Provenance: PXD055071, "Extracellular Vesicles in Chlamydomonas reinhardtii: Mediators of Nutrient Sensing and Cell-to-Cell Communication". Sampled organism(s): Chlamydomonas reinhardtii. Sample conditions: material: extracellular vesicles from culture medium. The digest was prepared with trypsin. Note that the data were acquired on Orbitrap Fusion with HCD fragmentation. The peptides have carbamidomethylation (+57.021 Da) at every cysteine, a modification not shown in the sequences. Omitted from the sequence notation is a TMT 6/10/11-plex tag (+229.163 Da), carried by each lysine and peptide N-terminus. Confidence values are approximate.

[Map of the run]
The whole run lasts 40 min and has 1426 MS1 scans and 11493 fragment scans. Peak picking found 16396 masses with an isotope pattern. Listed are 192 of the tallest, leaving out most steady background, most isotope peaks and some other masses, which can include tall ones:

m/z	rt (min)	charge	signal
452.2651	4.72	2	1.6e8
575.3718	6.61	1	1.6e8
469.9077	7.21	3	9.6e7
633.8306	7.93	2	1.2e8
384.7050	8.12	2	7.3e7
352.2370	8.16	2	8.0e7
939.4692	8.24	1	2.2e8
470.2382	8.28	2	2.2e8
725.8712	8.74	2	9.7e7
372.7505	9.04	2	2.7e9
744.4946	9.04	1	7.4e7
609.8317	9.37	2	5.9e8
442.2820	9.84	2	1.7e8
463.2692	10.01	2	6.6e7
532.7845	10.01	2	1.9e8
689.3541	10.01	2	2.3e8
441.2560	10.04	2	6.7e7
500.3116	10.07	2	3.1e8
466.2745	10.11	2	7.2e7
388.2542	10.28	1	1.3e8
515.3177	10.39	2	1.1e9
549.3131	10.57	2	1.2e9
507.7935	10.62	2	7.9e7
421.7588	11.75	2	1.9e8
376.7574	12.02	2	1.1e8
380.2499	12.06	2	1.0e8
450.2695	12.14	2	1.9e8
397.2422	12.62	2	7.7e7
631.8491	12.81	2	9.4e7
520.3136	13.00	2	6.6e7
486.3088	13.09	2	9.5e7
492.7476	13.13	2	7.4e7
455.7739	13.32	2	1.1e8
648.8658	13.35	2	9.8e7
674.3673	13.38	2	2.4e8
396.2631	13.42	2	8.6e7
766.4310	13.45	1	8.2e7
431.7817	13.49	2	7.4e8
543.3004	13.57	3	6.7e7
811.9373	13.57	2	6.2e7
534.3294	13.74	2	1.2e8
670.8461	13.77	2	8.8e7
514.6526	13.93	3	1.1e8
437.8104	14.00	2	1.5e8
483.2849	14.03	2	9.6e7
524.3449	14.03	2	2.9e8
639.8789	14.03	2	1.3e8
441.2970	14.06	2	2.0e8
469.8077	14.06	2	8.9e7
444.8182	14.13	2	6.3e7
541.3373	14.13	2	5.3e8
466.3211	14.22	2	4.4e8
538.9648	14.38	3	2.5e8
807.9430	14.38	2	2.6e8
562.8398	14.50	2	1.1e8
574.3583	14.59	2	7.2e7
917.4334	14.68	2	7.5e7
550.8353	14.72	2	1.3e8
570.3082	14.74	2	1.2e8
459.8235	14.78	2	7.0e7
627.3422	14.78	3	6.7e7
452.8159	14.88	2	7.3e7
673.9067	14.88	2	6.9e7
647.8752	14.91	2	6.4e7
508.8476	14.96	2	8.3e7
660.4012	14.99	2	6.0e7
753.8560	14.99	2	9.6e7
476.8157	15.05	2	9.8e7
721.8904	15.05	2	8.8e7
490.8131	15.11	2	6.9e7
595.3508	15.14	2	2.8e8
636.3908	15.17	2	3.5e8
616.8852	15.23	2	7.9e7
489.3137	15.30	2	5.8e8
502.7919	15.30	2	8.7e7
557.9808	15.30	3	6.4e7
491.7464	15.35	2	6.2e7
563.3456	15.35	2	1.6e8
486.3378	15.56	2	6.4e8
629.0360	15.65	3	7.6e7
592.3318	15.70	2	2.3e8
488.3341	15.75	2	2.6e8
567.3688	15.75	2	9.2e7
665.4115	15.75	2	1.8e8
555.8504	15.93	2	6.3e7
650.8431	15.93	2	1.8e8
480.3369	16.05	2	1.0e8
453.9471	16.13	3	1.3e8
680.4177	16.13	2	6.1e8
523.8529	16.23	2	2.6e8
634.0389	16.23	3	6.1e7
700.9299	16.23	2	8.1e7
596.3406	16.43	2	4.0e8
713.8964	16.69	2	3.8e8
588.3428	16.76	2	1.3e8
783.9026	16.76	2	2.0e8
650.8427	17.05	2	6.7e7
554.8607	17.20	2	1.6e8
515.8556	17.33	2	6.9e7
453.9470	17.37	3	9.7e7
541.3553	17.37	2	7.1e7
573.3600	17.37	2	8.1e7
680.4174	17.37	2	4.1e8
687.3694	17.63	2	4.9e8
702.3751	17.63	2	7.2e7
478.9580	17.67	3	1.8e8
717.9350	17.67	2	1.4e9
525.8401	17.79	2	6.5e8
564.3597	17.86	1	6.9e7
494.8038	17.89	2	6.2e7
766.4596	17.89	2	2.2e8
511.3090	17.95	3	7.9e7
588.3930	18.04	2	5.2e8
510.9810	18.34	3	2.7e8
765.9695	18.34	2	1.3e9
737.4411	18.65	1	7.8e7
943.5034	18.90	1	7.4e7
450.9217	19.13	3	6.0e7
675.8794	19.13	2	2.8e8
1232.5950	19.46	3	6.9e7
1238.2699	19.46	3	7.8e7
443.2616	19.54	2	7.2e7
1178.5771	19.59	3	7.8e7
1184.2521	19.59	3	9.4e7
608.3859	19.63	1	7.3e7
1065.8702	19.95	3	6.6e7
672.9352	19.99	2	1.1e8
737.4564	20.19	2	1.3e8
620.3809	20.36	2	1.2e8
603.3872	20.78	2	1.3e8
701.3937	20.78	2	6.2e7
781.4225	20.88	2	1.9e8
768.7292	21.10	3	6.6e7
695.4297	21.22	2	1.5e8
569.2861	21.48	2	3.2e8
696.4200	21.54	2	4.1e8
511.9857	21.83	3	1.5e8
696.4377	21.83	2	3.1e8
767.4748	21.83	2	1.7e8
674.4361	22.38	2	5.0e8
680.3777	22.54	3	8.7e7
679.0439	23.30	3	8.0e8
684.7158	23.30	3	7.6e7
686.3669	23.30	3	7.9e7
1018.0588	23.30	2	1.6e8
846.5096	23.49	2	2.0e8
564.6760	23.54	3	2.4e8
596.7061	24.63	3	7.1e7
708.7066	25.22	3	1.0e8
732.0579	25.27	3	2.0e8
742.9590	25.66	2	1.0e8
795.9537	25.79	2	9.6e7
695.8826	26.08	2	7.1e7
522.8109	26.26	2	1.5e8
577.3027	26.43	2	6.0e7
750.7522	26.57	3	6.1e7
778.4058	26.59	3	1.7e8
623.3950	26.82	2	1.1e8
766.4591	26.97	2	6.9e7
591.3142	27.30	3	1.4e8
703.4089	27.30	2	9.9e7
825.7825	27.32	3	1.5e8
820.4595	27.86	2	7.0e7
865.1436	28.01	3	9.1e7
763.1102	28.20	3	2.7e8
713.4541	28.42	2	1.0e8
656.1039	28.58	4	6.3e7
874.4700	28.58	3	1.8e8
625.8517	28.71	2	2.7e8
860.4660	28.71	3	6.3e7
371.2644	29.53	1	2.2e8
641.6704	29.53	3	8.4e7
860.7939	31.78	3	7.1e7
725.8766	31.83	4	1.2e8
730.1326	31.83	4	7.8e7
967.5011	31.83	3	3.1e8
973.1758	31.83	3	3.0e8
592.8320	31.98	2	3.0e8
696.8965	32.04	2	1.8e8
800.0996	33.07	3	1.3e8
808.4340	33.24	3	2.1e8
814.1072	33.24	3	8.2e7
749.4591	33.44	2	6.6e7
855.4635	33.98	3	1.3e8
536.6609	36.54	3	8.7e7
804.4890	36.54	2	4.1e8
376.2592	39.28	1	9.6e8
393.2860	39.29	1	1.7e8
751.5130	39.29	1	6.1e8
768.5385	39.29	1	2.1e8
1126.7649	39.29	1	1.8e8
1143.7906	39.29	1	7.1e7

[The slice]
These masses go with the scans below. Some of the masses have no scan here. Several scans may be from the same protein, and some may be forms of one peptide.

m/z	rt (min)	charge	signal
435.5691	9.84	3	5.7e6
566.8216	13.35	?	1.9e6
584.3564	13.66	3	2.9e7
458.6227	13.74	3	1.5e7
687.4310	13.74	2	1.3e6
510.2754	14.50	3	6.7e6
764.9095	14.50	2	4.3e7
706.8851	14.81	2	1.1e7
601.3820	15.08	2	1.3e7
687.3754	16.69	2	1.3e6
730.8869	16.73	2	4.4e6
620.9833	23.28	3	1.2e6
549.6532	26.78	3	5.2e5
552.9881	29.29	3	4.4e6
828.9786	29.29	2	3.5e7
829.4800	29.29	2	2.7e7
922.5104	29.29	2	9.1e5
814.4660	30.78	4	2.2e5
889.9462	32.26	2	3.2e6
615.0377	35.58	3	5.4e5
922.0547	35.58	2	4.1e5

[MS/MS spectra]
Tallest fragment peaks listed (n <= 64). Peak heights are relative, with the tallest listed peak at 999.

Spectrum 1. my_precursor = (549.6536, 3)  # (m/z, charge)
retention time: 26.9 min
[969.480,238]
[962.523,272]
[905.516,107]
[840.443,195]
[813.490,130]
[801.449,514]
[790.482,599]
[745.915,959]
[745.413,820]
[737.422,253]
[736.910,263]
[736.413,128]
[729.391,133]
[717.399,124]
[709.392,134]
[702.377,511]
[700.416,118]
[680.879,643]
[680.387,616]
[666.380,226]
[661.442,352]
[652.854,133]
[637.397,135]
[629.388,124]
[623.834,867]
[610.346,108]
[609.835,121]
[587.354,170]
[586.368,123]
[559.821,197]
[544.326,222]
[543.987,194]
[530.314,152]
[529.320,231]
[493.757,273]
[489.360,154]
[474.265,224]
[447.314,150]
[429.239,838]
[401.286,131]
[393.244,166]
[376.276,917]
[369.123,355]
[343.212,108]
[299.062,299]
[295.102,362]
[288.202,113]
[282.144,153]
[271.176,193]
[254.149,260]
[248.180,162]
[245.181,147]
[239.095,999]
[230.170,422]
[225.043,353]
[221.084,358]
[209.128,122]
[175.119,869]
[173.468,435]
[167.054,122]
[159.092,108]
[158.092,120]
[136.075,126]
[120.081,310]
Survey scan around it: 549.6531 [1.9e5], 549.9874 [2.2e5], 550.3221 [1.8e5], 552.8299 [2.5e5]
Peak assignments: 175.119 y1, 288.202 y2, 401.286 y3, 661.442 y5, 790.482 y6, 905.516 y7, 962.523 y8, 559.821 y9++, 652.854 y11++, 529.320 b3, 343.212 b4++, 429.239 b6++, 493.757 b7++, 623.834 b9++, 680.387 b10++, 736.910 b11++, 158.092 y1-NH3, 271.176 y2-NH3, 840.443 b6-NH3, 969.480 b7-NH3, 543.987 prec-NH3+++, 120.081 imm F, 230.170 tag ion, 544.326 prec-NH3+++ isotope
Best hit: IGERGDELFLIR
ID confidence: 0.99

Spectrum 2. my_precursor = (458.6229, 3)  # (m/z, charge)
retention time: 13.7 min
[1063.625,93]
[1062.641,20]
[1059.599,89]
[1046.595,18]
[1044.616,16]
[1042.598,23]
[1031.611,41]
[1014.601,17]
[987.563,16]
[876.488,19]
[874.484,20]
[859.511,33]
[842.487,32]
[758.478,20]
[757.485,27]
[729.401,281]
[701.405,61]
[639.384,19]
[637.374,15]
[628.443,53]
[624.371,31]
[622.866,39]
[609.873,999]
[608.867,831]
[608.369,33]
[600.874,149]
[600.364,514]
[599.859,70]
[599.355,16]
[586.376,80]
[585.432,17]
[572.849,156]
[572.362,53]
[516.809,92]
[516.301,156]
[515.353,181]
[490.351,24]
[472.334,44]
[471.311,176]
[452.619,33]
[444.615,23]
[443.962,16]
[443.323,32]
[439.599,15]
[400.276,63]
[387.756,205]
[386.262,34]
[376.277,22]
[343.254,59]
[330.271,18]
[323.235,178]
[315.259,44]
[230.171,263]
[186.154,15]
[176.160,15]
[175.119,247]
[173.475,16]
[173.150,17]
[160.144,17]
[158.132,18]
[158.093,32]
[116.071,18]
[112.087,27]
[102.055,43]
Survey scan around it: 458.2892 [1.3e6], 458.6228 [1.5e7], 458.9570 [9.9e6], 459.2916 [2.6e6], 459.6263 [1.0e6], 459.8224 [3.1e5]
Peak assignments: 175.119 y1, 323.235 y3++, 387.756 y4++, 1031.611 y7, 516.301 y7++, 343.254 b1, 400.276 b2, 471.311 b3, 600.364 b4, 729.401 b5, 842.487 b6, 158.093 y1-NH3, 515.353 y2-NH3, 628.443 y3-NH3, 757.485 y4-NH3, 315.259 a1, 443.323 a3, 572.362 a4, 701.405 a5, 452.619 prec-H2O+++, 102.055 imm E, 112.087 imm R-NH3, 230.171 tag ion
Best hit: LGAEEIKR
ID confidence: 0.99

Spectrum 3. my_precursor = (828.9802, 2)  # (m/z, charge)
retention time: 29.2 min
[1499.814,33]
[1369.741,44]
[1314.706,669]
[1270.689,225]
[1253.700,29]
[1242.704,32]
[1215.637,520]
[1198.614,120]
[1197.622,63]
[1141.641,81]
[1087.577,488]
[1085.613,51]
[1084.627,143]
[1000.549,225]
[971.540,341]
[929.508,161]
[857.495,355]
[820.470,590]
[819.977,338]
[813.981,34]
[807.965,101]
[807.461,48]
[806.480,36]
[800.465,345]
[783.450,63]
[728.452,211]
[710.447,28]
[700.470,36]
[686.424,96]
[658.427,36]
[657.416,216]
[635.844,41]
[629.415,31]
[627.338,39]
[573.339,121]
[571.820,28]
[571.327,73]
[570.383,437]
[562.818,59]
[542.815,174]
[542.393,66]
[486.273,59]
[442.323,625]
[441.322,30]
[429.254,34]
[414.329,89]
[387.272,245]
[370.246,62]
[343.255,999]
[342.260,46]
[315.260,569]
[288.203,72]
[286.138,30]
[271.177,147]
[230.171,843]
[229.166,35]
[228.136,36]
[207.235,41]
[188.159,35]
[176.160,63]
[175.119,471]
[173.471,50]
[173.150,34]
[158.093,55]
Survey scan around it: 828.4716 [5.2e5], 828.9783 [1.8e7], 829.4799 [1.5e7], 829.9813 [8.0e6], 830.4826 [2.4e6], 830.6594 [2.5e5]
Peak assignments: 175.119 y1, 288.203 y2, 387.272 y3, 573.339 y5, 686.424 y6, 800.465 y7, 929.508 y8, 1000.549 y9, 1087.577 y10, 1215.637 y11, 1314.706 y12, 343.255 b1, 442.323 b2, 570.383 b3, 657.416 b4, 728.452 b5, 857.495 b6, 971.540 b7, 1084.627 b8, 1141.641 b9, 1270.689 b10, 158.093 y1-NH3, 271.177 y2-NH3, 370.246 y3-NH3, 1197.622 y11-H2O, 1198.614 y11-NH3, 710.447 b5-H2O, 315.260 a1, 414.329 a2, 542.393 a3, 629.415 a4, 819.977 prec-H2O++, 820.470 prec-NH3++, 228.136 int VQ, 286.138 int GEV, 230.171 tag ion
Best hit: IVQSAENLGEVLR
ID confidence: 0.99

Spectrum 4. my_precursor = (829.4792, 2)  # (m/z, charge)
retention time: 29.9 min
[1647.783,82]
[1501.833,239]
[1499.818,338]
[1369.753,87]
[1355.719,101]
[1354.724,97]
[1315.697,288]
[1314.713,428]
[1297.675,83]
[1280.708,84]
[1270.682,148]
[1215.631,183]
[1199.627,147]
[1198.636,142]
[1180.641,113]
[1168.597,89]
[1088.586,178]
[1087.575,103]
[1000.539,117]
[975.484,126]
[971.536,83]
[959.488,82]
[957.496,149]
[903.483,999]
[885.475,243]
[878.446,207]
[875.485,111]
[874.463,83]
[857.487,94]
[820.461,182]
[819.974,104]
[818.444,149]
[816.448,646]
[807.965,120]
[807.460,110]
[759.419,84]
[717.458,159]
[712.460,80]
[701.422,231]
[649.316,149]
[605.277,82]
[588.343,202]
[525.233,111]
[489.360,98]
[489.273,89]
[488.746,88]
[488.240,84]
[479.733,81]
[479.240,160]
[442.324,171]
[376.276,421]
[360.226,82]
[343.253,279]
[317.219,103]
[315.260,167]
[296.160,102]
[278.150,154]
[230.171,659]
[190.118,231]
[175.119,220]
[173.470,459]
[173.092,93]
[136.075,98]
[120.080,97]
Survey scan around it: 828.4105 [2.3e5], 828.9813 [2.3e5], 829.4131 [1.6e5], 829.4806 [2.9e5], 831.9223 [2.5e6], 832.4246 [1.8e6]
Peak assignments: 175.119 y1, 1000.539 y9, 1087.575 y10, 1215.631 y11, 1314.713 y12, 343.253 b1, 442.324 b2, 857.487 b6, 971.536 b7, 1270.682 b10, 1369.753 b11, 1297.675 y12-NH3, 315.260 a1, 819.974 prec-H2O++, 820.461 prec-NH3++, 230.171 tag ion, 1088.586 y10 isotope
Best hit: IVQSAENLGEVLR as its M+1 isotope
ID confidence: 0.99

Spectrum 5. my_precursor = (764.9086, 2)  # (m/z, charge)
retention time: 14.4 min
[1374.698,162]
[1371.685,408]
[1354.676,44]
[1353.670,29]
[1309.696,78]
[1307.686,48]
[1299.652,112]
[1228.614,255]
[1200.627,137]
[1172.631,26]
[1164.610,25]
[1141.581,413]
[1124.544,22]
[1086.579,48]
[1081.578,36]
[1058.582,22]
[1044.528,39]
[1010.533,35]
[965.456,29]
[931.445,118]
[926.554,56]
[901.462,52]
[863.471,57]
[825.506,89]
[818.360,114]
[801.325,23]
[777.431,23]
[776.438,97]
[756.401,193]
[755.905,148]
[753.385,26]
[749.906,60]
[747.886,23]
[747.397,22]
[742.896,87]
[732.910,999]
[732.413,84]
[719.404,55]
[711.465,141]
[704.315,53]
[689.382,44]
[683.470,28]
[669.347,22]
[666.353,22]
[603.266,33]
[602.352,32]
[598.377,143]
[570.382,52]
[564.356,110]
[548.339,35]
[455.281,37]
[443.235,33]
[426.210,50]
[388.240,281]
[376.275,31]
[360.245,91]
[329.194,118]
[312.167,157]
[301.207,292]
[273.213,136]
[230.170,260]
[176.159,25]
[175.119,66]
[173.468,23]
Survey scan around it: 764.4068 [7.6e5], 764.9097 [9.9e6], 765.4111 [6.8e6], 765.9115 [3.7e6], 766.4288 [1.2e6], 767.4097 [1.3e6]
Peak assignments: 175.119 y1, 329.194 y3, 443.235 y4, 603.266 y5, 704.315 y6, 818.360 y7, 931.445 y8, 1044.528 y9, 1141.581 y10, 1228.614 y11, 301.207 b1, 388.240 b2, 598.377 b4, 711.465 b5, 825.506 b6, 926.554 b7, 1086.579 b8, 1200.627 b9, 312.167 y3-NH3, 426.210 y4-NH3, 801.325 y7-NH3, 1124.544 y10-NH3, 273.213 a1, 360.245 a2, 570.382 a4, 683.470 a5, 1058.582 a8, 1172.631 a9, 755.905 prec-H2O++, 756.401 prec-NH3++, 230.170 tag ion
Best hit: ASPILNTCNPGR
ID confidence: 0.99

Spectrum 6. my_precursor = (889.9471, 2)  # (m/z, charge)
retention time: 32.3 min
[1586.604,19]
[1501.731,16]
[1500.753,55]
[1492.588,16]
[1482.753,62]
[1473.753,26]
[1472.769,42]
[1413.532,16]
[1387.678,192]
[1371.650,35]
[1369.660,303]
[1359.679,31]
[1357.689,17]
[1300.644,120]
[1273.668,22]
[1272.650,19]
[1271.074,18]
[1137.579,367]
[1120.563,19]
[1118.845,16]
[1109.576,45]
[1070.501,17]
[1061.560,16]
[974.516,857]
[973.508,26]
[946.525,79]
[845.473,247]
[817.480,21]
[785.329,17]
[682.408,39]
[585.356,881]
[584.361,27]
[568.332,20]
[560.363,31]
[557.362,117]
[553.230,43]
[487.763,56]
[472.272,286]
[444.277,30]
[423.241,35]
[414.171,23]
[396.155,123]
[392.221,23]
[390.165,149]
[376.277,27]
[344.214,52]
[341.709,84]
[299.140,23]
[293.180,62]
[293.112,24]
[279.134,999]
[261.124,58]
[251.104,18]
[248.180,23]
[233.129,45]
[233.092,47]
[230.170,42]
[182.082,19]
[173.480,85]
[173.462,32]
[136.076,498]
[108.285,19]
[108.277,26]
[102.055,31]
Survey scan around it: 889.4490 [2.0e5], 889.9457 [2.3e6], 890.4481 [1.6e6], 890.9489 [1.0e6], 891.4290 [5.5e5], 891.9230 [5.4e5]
Peak assignments: 182.082 y1, 279.134 y2, 392.221 y3, 344.214 b1, 472.272 b2, 585.356 b3, 682.408 b4, 845.473 b5, 974.516 b6, 1137.579 b7, 1300.644 b8, 1387.678 b9, 1500.753 b10, 261.124 y2-H2O, 568.332 b3-NH3, 1369.660 b9-H2O, 1482.753 b10-H2O, 444.277 a2, 557.362 a3, 817.480 a5, 946.525 a6, 1272.650 a8, 1359.679 a9, 1472.769 a10, 233.092 int YS-H2O, 251.104 int YS, 293.112 int YE, 390.165 int PYE, 553.230 int PYEY, 102.055 imm E, 136.076 imm Y, 230.170 tag ion
Best hit: NQLPYEYYSLPY
ID confidence: 0.99

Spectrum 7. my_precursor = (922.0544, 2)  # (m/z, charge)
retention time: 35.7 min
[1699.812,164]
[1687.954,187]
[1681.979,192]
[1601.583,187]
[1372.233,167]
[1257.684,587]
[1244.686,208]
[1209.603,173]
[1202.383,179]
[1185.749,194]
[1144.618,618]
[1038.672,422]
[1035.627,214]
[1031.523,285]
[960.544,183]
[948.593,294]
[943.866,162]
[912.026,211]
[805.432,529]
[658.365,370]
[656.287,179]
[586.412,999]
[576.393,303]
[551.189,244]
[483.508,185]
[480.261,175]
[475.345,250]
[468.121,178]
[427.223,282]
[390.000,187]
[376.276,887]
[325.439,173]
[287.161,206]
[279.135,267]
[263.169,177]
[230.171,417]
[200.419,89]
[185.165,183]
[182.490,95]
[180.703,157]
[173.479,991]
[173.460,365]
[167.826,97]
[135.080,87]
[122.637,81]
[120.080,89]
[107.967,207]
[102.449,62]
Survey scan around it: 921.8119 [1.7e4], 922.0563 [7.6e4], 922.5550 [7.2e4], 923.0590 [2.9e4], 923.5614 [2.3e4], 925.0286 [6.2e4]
Peak assignments: 376.276 y1, 586.412 y3, 1038.672 y7, 1185.749 y8, 658.365 b4, 805.432 b5, 1031.523 b7, 1144.618 b8, 1257.684 b9, 120.080 imm F, 230.171 tag ion
Best hit: IEGEFPELLPIK
ID confidence: 0.99

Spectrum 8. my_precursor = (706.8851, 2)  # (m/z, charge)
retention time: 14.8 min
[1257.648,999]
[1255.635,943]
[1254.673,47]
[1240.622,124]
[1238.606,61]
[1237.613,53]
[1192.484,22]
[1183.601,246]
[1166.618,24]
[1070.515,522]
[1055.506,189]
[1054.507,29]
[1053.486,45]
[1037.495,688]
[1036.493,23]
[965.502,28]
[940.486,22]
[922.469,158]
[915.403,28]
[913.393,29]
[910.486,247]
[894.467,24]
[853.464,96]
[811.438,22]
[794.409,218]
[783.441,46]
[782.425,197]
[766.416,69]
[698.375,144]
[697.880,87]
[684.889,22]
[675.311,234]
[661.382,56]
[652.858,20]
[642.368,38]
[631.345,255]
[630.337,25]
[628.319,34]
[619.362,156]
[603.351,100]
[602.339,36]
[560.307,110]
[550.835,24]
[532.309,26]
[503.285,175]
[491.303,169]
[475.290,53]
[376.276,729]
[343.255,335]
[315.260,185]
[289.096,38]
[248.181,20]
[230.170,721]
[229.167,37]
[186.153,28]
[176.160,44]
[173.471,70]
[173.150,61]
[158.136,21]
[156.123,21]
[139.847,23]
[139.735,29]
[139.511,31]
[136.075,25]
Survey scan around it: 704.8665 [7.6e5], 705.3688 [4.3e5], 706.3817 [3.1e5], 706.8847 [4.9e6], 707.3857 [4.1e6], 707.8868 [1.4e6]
Peak assignments: 376.276 y1, 491.303 y2, 619.362 y3, 782.425 y4, 853.464 y5, 910.486 y6, 1070.515 y7, 343.255 b1, 503.285 b2, 560.307 b3, 631.345 b4, 794.409 b5, 922.469 b6, 1037.495 b7, 602.339 y3-NH3, 1053.486 y7-NH3, 315.260 a1, 475.290 a2, 532.309 a3, 603.351 a4, 766.416 a5, 894.467 a6, 697.880 prec-H2O++, 698.375 prec-NH3++, 289.096 int CGA, 136.075 imm Y, 230.170 tag ion
Best hit: LCGAYQDK
ID confidence: 0.99

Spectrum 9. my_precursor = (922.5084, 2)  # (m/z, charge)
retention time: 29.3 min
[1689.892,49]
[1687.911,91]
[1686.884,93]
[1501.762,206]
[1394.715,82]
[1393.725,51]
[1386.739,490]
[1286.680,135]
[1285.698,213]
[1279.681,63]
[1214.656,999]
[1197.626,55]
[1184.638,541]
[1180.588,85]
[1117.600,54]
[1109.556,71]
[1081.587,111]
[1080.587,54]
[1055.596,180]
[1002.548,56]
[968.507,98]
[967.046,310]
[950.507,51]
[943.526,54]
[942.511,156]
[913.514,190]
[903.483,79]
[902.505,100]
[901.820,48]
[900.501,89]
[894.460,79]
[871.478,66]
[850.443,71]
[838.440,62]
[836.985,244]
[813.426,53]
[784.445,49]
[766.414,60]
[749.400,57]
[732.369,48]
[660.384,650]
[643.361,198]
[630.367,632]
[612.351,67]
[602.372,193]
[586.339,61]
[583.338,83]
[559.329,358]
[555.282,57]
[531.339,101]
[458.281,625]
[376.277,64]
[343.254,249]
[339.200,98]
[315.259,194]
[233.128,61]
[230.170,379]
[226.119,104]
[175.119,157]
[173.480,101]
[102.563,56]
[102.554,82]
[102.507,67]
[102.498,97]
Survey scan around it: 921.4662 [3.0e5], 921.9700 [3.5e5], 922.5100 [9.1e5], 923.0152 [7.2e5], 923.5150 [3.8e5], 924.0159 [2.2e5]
Peak assignments: 175.119 y1, 660.384 y5, 902.505 y7, 1117.600 y10, 1214.656 y11, 1285.698 y12, 1386.739 y13, 1501.762 y14, 343.254 b1, 458.281 b2, 559.329 b3, 630.367 b4, 784.445 b6, 871.478 b7, 942.511 b8, 1055.596 b9, 1184.638 b10, 1197.626 y11-NH3, 612.351 b4-H2O, 315.259 a1, 531.339 a3, 602.372 a4, 913.514 prec-H2O++, 226.119 int PQ, 339.200 int PQL, 230.170 tag ion
Best hit: IDTAPGSALEPQLFR
ID confidence: 0.99

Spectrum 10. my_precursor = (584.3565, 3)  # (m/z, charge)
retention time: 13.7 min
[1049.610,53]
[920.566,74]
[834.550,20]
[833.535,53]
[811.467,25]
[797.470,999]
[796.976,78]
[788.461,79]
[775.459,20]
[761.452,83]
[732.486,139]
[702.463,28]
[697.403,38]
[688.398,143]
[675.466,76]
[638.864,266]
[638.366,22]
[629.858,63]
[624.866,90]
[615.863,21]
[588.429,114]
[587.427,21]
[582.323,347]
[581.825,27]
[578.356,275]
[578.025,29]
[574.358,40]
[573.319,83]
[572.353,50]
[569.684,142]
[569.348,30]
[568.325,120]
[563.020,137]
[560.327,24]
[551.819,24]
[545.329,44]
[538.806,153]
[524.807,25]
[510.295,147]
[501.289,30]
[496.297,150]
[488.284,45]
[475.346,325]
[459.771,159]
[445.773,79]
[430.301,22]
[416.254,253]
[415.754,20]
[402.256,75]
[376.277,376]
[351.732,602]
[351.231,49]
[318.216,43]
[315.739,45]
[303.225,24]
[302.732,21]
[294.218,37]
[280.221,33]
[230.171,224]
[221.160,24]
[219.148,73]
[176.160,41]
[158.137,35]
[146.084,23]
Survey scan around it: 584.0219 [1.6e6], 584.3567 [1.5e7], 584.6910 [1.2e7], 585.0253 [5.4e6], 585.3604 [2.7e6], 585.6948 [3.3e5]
Peak assignments: 376.277 y1, 475.346 y2, 588.429 y3, 675.466 y4, 732.486 y5, 833.535 y6, 920.566 y7, 1049.610 y8, 587.427 b1, 294.218 b1++, 702.463 b2, 351.732 b2++, 416.254 b3++, 459.771 b4++, 510.295 b5++, 538.806 b6++, 582.323 b7++, 638.864 b8++, 688.398 b9++, 501.289 b5-H2O++, 573.319 b7-H2O++, 629.858 b8-H2O++, 578.356 prec-H2O+++, 230.171 tag ion
Best hit: KDESTGSLVK
ID confidence: 0.99

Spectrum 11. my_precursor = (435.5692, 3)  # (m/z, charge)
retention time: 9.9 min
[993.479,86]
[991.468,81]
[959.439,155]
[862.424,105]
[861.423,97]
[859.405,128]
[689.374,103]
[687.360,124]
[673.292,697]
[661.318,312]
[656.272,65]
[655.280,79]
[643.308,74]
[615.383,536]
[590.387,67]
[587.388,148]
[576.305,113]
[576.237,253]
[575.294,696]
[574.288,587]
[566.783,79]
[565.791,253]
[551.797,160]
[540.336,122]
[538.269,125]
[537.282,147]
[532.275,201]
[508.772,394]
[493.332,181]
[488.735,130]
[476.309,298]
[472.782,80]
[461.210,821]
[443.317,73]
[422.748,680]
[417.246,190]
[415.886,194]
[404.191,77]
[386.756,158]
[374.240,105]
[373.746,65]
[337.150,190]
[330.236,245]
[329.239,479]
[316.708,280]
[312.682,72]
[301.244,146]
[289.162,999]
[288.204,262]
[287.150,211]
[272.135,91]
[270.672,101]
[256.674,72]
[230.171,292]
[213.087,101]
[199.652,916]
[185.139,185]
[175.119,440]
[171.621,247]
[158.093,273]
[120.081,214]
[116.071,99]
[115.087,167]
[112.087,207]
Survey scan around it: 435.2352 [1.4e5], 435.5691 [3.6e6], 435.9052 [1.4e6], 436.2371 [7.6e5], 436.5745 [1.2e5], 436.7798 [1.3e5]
Peak assignments: 175.119 y1, 289.162 y3, 404.191 y4, 461.210 y5, 576.237 y6, 673.292 y7, 337.150 y7++, 488.735 y9++, 329.239 b1, 476.309 b2, 316.708 b3++, 422.748 b5++, 508.772 b7++, 537.282 b8++, 565.791 b9++, 158.093 y1-NH3, 272.135 y3-NH3, 655.280 y7-H2O, 959.439 y9-NH3, 615.383 b3-NH3, 301.244 a1, 213.087 int PD, 112.087 imm R-NH3, 120.081 imm F, 230.171 tag ion
Best hit: VFRPDGN[Deamidated]GGR
ID confidence: 0.99

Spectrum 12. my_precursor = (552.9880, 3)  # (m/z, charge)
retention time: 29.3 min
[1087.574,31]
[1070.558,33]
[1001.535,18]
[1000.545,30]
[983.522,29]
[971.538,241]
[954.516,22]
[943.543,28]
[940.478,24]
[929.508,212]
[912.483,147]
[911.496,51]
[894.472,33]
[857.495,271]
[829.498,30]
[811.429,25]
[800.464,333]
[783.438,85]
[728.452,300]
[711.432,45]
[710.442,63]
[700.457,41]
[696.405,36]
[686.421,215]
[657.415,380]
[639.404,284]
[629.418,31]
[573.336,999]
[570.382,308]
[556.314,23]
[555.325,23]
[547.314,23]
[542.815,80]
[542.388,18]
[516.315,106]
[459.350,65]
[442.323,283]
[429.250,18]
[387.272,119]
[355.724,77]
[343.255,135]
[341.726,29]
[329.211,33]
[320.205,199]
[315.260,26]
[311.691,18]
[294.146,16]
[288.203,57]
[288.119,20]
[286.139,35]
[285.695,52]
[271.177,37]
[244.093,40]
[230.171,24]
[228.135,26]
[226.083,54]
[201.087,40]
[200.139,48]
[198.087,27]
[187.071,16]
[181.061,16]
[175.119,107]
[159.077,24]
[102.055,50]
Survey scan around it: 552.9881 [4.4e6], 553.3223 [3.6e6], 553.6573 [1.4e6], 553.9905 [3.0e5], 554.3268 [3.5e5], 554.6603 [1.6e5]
Same neutral mass as scan 3, in a different charge state and at about the same time. The peaks in common include that scan's y2, y3, y5, y6, y7, y8, y9 and y10.
Peak assignments: 175.119 y1, 288.203 y2, 387.272 y3, 516.315 y4, 573.336 y5, 686.421 y6, 800.464 y7, 929.508 y8, 1000.545 y9, 1087.574 y10, 343.255 b1, 442.323 b2, 570.382 b3, 657.415 b4, 728.452 b5, 857.495 b6, 971.538 b7, 271.177 y2-NH3, 555.325 y5-H2O, 556.314 y5-NH3, 783.438 y7-NH3, 911.496 y8-H2O, 912.483 y8-NH3, 983.522 y9-NH3, 1070.558 y10-NH3, 639.404 b4-H2O, 710.442 b5-H2O, 954.516 b7-NH3, 315.260 a1, 542.388 a3, 629.418 a4, 700.457 a5, 829.498 a6, 943.543 a7, 547.314 prec-NH3+++, 159.077 int SA, 187.071 int GE, 200.139 int VQ-CO, 201.087 int AE, 226.083 int EN-H2O, 228.135 int VQ, 244.093 int EN, 286.139 int GEV, 288.119 int SAE, 102.055 imm E, 230.171 tag ion
Best hit: IVQSAENLGEVLR
ID confidence: 0.99

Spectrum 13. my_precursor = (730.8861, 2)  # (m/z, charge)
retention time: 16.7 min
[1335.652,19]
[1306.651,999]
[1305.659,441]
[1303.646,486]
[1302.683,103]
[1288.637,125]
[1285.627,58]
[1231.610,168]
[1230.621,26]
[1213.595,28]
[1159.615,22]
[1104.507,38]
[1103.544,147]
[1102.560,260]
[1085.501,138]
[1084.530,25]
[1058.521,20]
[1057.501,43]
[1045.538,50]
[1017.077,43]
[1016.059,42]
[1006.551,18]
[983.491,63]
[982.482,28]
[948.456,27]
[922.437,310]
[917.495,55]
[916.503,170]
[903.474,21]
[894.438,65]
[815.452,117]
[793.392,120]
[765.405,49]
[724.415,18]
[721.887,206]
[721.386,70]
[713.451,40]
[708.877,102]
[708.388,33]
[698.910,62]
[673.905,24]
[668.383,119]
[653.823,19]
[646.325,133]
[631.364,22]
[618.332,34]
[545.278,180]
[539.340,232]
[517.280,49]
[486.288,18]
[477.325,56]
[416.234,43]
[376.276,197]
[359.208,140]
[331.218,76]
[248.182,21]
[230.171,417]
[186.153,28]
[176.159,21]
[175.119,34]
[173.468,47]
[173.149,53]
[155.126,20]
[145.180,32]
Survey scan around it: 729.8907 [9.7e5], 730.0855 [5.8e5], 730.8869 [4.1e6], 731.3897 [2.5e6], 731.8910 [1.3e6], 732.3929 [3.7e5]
Peak assignments: 376.276 y1, 539.340 y2, 668.383 y3, 815.452 y4, 916.503 y5, 1045.538 y6, 1102.560 y7, 416.234 b2, 545.278 b3, 646.325 b4, 793.392 b5, 922.437 b6, 1085.501 b7, 331.218 a1, 517.280 a3, 618.332 a4, 894.438 a6, 1057.501 a7, 721.887 prec-H2O++, 230.171 tag ion
Best hit: EGETFEYK
ID confidence: 0.99

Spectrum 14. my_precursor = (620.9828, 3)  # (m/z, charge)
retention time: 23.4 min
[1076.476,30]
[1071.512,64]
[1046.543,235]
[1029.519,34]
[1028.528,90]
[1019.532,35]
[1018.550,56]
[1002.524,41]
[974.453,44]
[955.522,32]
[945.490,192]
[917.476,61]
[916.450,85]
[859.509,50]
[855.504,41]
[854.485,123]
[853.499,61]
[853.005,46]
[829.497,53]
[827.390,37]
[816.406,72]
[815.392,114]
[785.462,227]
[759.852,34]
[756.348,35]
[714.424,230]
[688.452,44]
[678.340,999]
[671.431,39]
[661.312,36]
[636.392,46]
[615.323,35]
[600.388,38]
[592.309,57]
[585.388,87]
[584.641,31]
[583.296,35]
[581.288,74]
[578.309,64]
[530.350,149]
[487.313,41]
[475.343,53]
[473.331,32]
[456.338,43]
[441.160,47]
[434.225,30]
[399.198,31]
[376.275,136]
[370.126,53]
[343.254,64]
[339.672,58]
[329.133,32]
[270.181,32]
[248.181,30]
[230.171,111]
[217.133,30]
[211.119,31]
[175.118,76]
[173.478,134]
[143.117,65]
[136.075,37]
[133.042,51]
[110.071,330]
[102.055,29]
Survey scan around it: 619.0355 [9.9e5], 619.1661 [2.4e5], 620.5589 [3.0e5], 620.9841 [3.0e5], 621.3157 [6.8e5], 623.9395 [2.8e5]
Peak assignments: 175.118 y1, 434.225 y3, 581.288 y4, 678.340 y5, 339.672 y5++, 815.392 y6, 916.450 y7, 1076.476 y8, 759.852 y12++, 343.254 b1, 456.338 b2, 585.388 b3, 714.424 b4, 785.462 b5, 945.490 b6, 1046.543 b7, 592.309 b8++, 661.312 y5-NH3, 1028.528 b7-H2O, 583.296 b8-H2O++, 1018.550 a7, 102.055 imm E, 110.071 imm H, 133.042 imm C(cam), 230.171 tag ion
Best hit: ILEEACTHPFCVR
ID confidence: 0.99

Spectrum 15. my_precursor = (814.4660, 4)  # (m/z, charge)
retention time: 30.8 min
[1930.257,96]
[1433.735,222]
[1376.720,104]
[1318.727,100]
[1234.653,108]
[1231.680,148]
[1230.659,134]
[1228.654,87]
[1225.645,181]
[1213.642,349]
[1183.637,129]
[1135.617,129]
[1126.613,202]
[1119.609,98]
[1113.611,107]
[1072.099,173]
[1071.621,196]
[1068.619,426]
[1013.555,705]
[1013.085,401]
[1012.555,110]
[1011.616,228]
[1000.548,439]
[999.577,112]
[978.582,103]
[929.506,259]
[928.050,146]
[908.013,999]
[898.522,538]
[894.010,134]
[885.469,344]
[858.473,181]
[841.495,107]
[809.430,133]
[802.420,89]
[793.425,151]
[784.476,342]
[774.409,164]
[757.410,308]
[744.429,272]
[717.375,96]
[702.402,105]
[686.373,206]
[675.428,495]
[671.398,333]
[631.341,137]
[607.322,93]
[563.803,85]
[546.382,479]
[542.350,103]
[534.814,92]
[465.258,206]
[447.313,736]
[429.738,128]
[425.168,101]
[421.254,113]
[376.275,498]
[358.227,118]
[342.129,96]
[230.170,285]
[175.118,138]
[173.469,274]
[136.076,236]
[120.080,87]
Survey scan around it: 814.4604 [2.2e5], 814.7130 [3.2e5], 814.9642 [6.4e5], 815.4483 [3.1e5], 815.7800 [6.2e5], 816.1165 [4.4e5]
Peak assignments: 376.275 y1, 447.313 y2, 546.382 y3, 675.428 y4, 1230.659 y9, 928.050 y13++, 978.582 y14++, 1071.621 y16++, 358.227 b1, 631.341 b3, 744.429 b4, 858.473 b6, 929.506 b7, 1000.548 b8, 1113.611 b9, 1228.654 b10, 908.013 b14++, 1013.085 b16++, 1183.637 b19++, 1213.642 y9-NH3, 607.322 y9-NH3++, 1225.645 b20-NH3++, 342.129 int PDE, 230.170 tag ion
Best hit: QCLIGGAAIDATGKPLPDETLEVAK
ID confidence: 0.99

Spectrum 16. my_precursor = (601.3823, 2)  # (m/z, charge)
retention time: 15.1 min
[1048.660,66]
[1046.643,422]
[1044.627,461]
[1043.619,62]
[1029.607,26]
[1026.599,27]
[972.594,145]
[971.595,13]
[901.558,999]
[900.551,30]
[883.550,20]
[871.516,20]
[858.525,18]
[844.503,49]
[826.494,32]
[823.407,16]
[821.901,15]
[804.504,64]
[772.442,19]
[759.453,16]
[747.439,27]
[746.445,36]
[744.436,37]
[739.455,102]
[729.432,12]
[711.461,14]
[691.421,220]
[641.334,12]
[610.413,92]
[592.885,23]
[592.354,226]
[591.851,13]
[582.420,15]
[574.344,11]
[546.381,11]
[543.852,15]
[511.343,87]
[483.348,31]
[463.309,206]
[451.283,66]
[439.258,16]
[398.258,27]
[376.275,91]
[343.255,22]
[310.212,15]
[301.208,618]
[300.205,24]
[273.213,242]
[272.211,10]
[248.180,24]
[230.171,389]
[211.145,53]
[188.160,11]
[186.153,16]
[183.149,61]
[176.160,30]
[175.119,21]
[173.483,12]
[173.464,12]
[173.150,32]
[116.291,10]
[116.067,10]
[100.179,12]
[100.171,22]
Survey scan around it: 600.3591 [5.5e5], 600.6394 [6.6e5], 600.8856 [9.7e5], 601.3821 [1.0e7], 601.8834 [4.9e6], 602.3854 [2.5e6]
Peak assignments: 376.275 y1, 463.309 y2, 592.354 y3, 691.421 y4, 804.504 y5, 901.558 y6, 451.283 y6++, 301.208 b1, 398.258 b2, 511.343 b3, 610.413 b4, 739.455 b5, 826.494 b6, 574.344 y3-H2O, 883.550 y6-H2O, 273.213 a1, 483.348 a3, 582.420 a4, 711.461 a5, 183.149 int PI-CO, 211.145 int PI, 310.212 int PIV, 439.258 int PIVE, 230.171 tag ion
Best hit: APIVESK
ID confidence: 0.90

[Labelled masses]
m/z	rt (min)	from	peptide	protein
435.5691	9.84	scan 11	VFRPDGN[Deamidated]GGR	CPKG1
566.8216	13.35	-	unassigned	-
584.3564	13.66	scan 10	KDESTGSLVK	Transmembrane 9 superfamily member (A8IIL1)
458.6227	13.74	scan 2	LGAEEIKR	CPKG1
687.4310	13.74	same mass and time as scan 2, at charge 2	LGAEEIKR	CPKG1
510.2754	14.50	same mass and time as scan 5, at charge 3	ASPILNTCNPGR	Transmembrane 9 superfamily member (A8IIL1)
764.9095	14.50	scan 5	ASPILNTCNPGR	Transmembrane 9 superfamily member (A8IIL1)
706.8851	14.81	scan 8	LCGAYQDK	CPKG1
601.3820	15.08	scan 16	APIVESK	CPKG1
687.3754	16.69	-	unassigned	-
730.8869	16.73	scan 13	EGETFEYK	3-isopropylmalate dehydrogenase (A8I7N8)
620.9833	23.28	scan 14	ILEEACTHPFCVR	CPKG1
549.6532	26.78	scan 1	IGERGDELFLIR	CPKG1
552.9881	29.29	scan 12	IVQSAENLGEVLR	Transmembrane 9 superfamily member (A8IIL1)
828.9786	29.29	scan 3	IVQSAENLGEVLR	Transmembrane 9 superfamily member (A8IIL1)
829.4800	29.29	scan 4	IVQSAENLGEVLR as its M+1 isotope	Transmembrane 9 superfamily member (A8IIL1)
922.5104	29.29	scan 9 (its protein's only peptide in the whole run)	IDTAPGSALEPQLFR	Prolyl endopeptidase (A0A2K3D6V6) (rests on one peptide)
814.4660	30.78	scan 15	QCLIGGAAIDATGKPLPDETLEVAK	3-isopropylmalate dehydrogenase (A8I7N8)
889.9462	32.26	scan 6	NQLPYEYYSLPY	Transmembrane 9 superfamily member (A8IIL1)
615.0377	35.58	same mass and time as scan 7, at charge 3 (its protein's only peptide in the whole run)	IEGEFPELLPIK	EZY22 (rests on one peptide)
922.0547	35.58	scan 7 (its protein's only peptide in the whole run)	IEGEFPELLPIK	EZY22 (rests on one peptide)

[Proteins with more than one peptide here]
- Scans 1, 2, 8, 11, 14 and 16: 6 peptides of cGMP-dependent protein kinase (CPKG1, Q695H0). These scans cover residues 332-343, 349-358, 737-743, 754-774 and 951-958 of its 1027 residues.
- Scans 3, 4, 5, 6, 10 and 12: 4 peptides of Transmembrane 9 superfamily member (CHLRE_10g439850v5, A8IIL1). These scans cover residues 49-60, 66-78, 140-149 and 215-226 of its 639 residues.
- Scans 13 and 15: 2 peptides of 3-isopropylmalate dehydrogenase (CHLRE_07g325400v5, A8I7N8). These scans cover residues 72-104 of its 400 residues.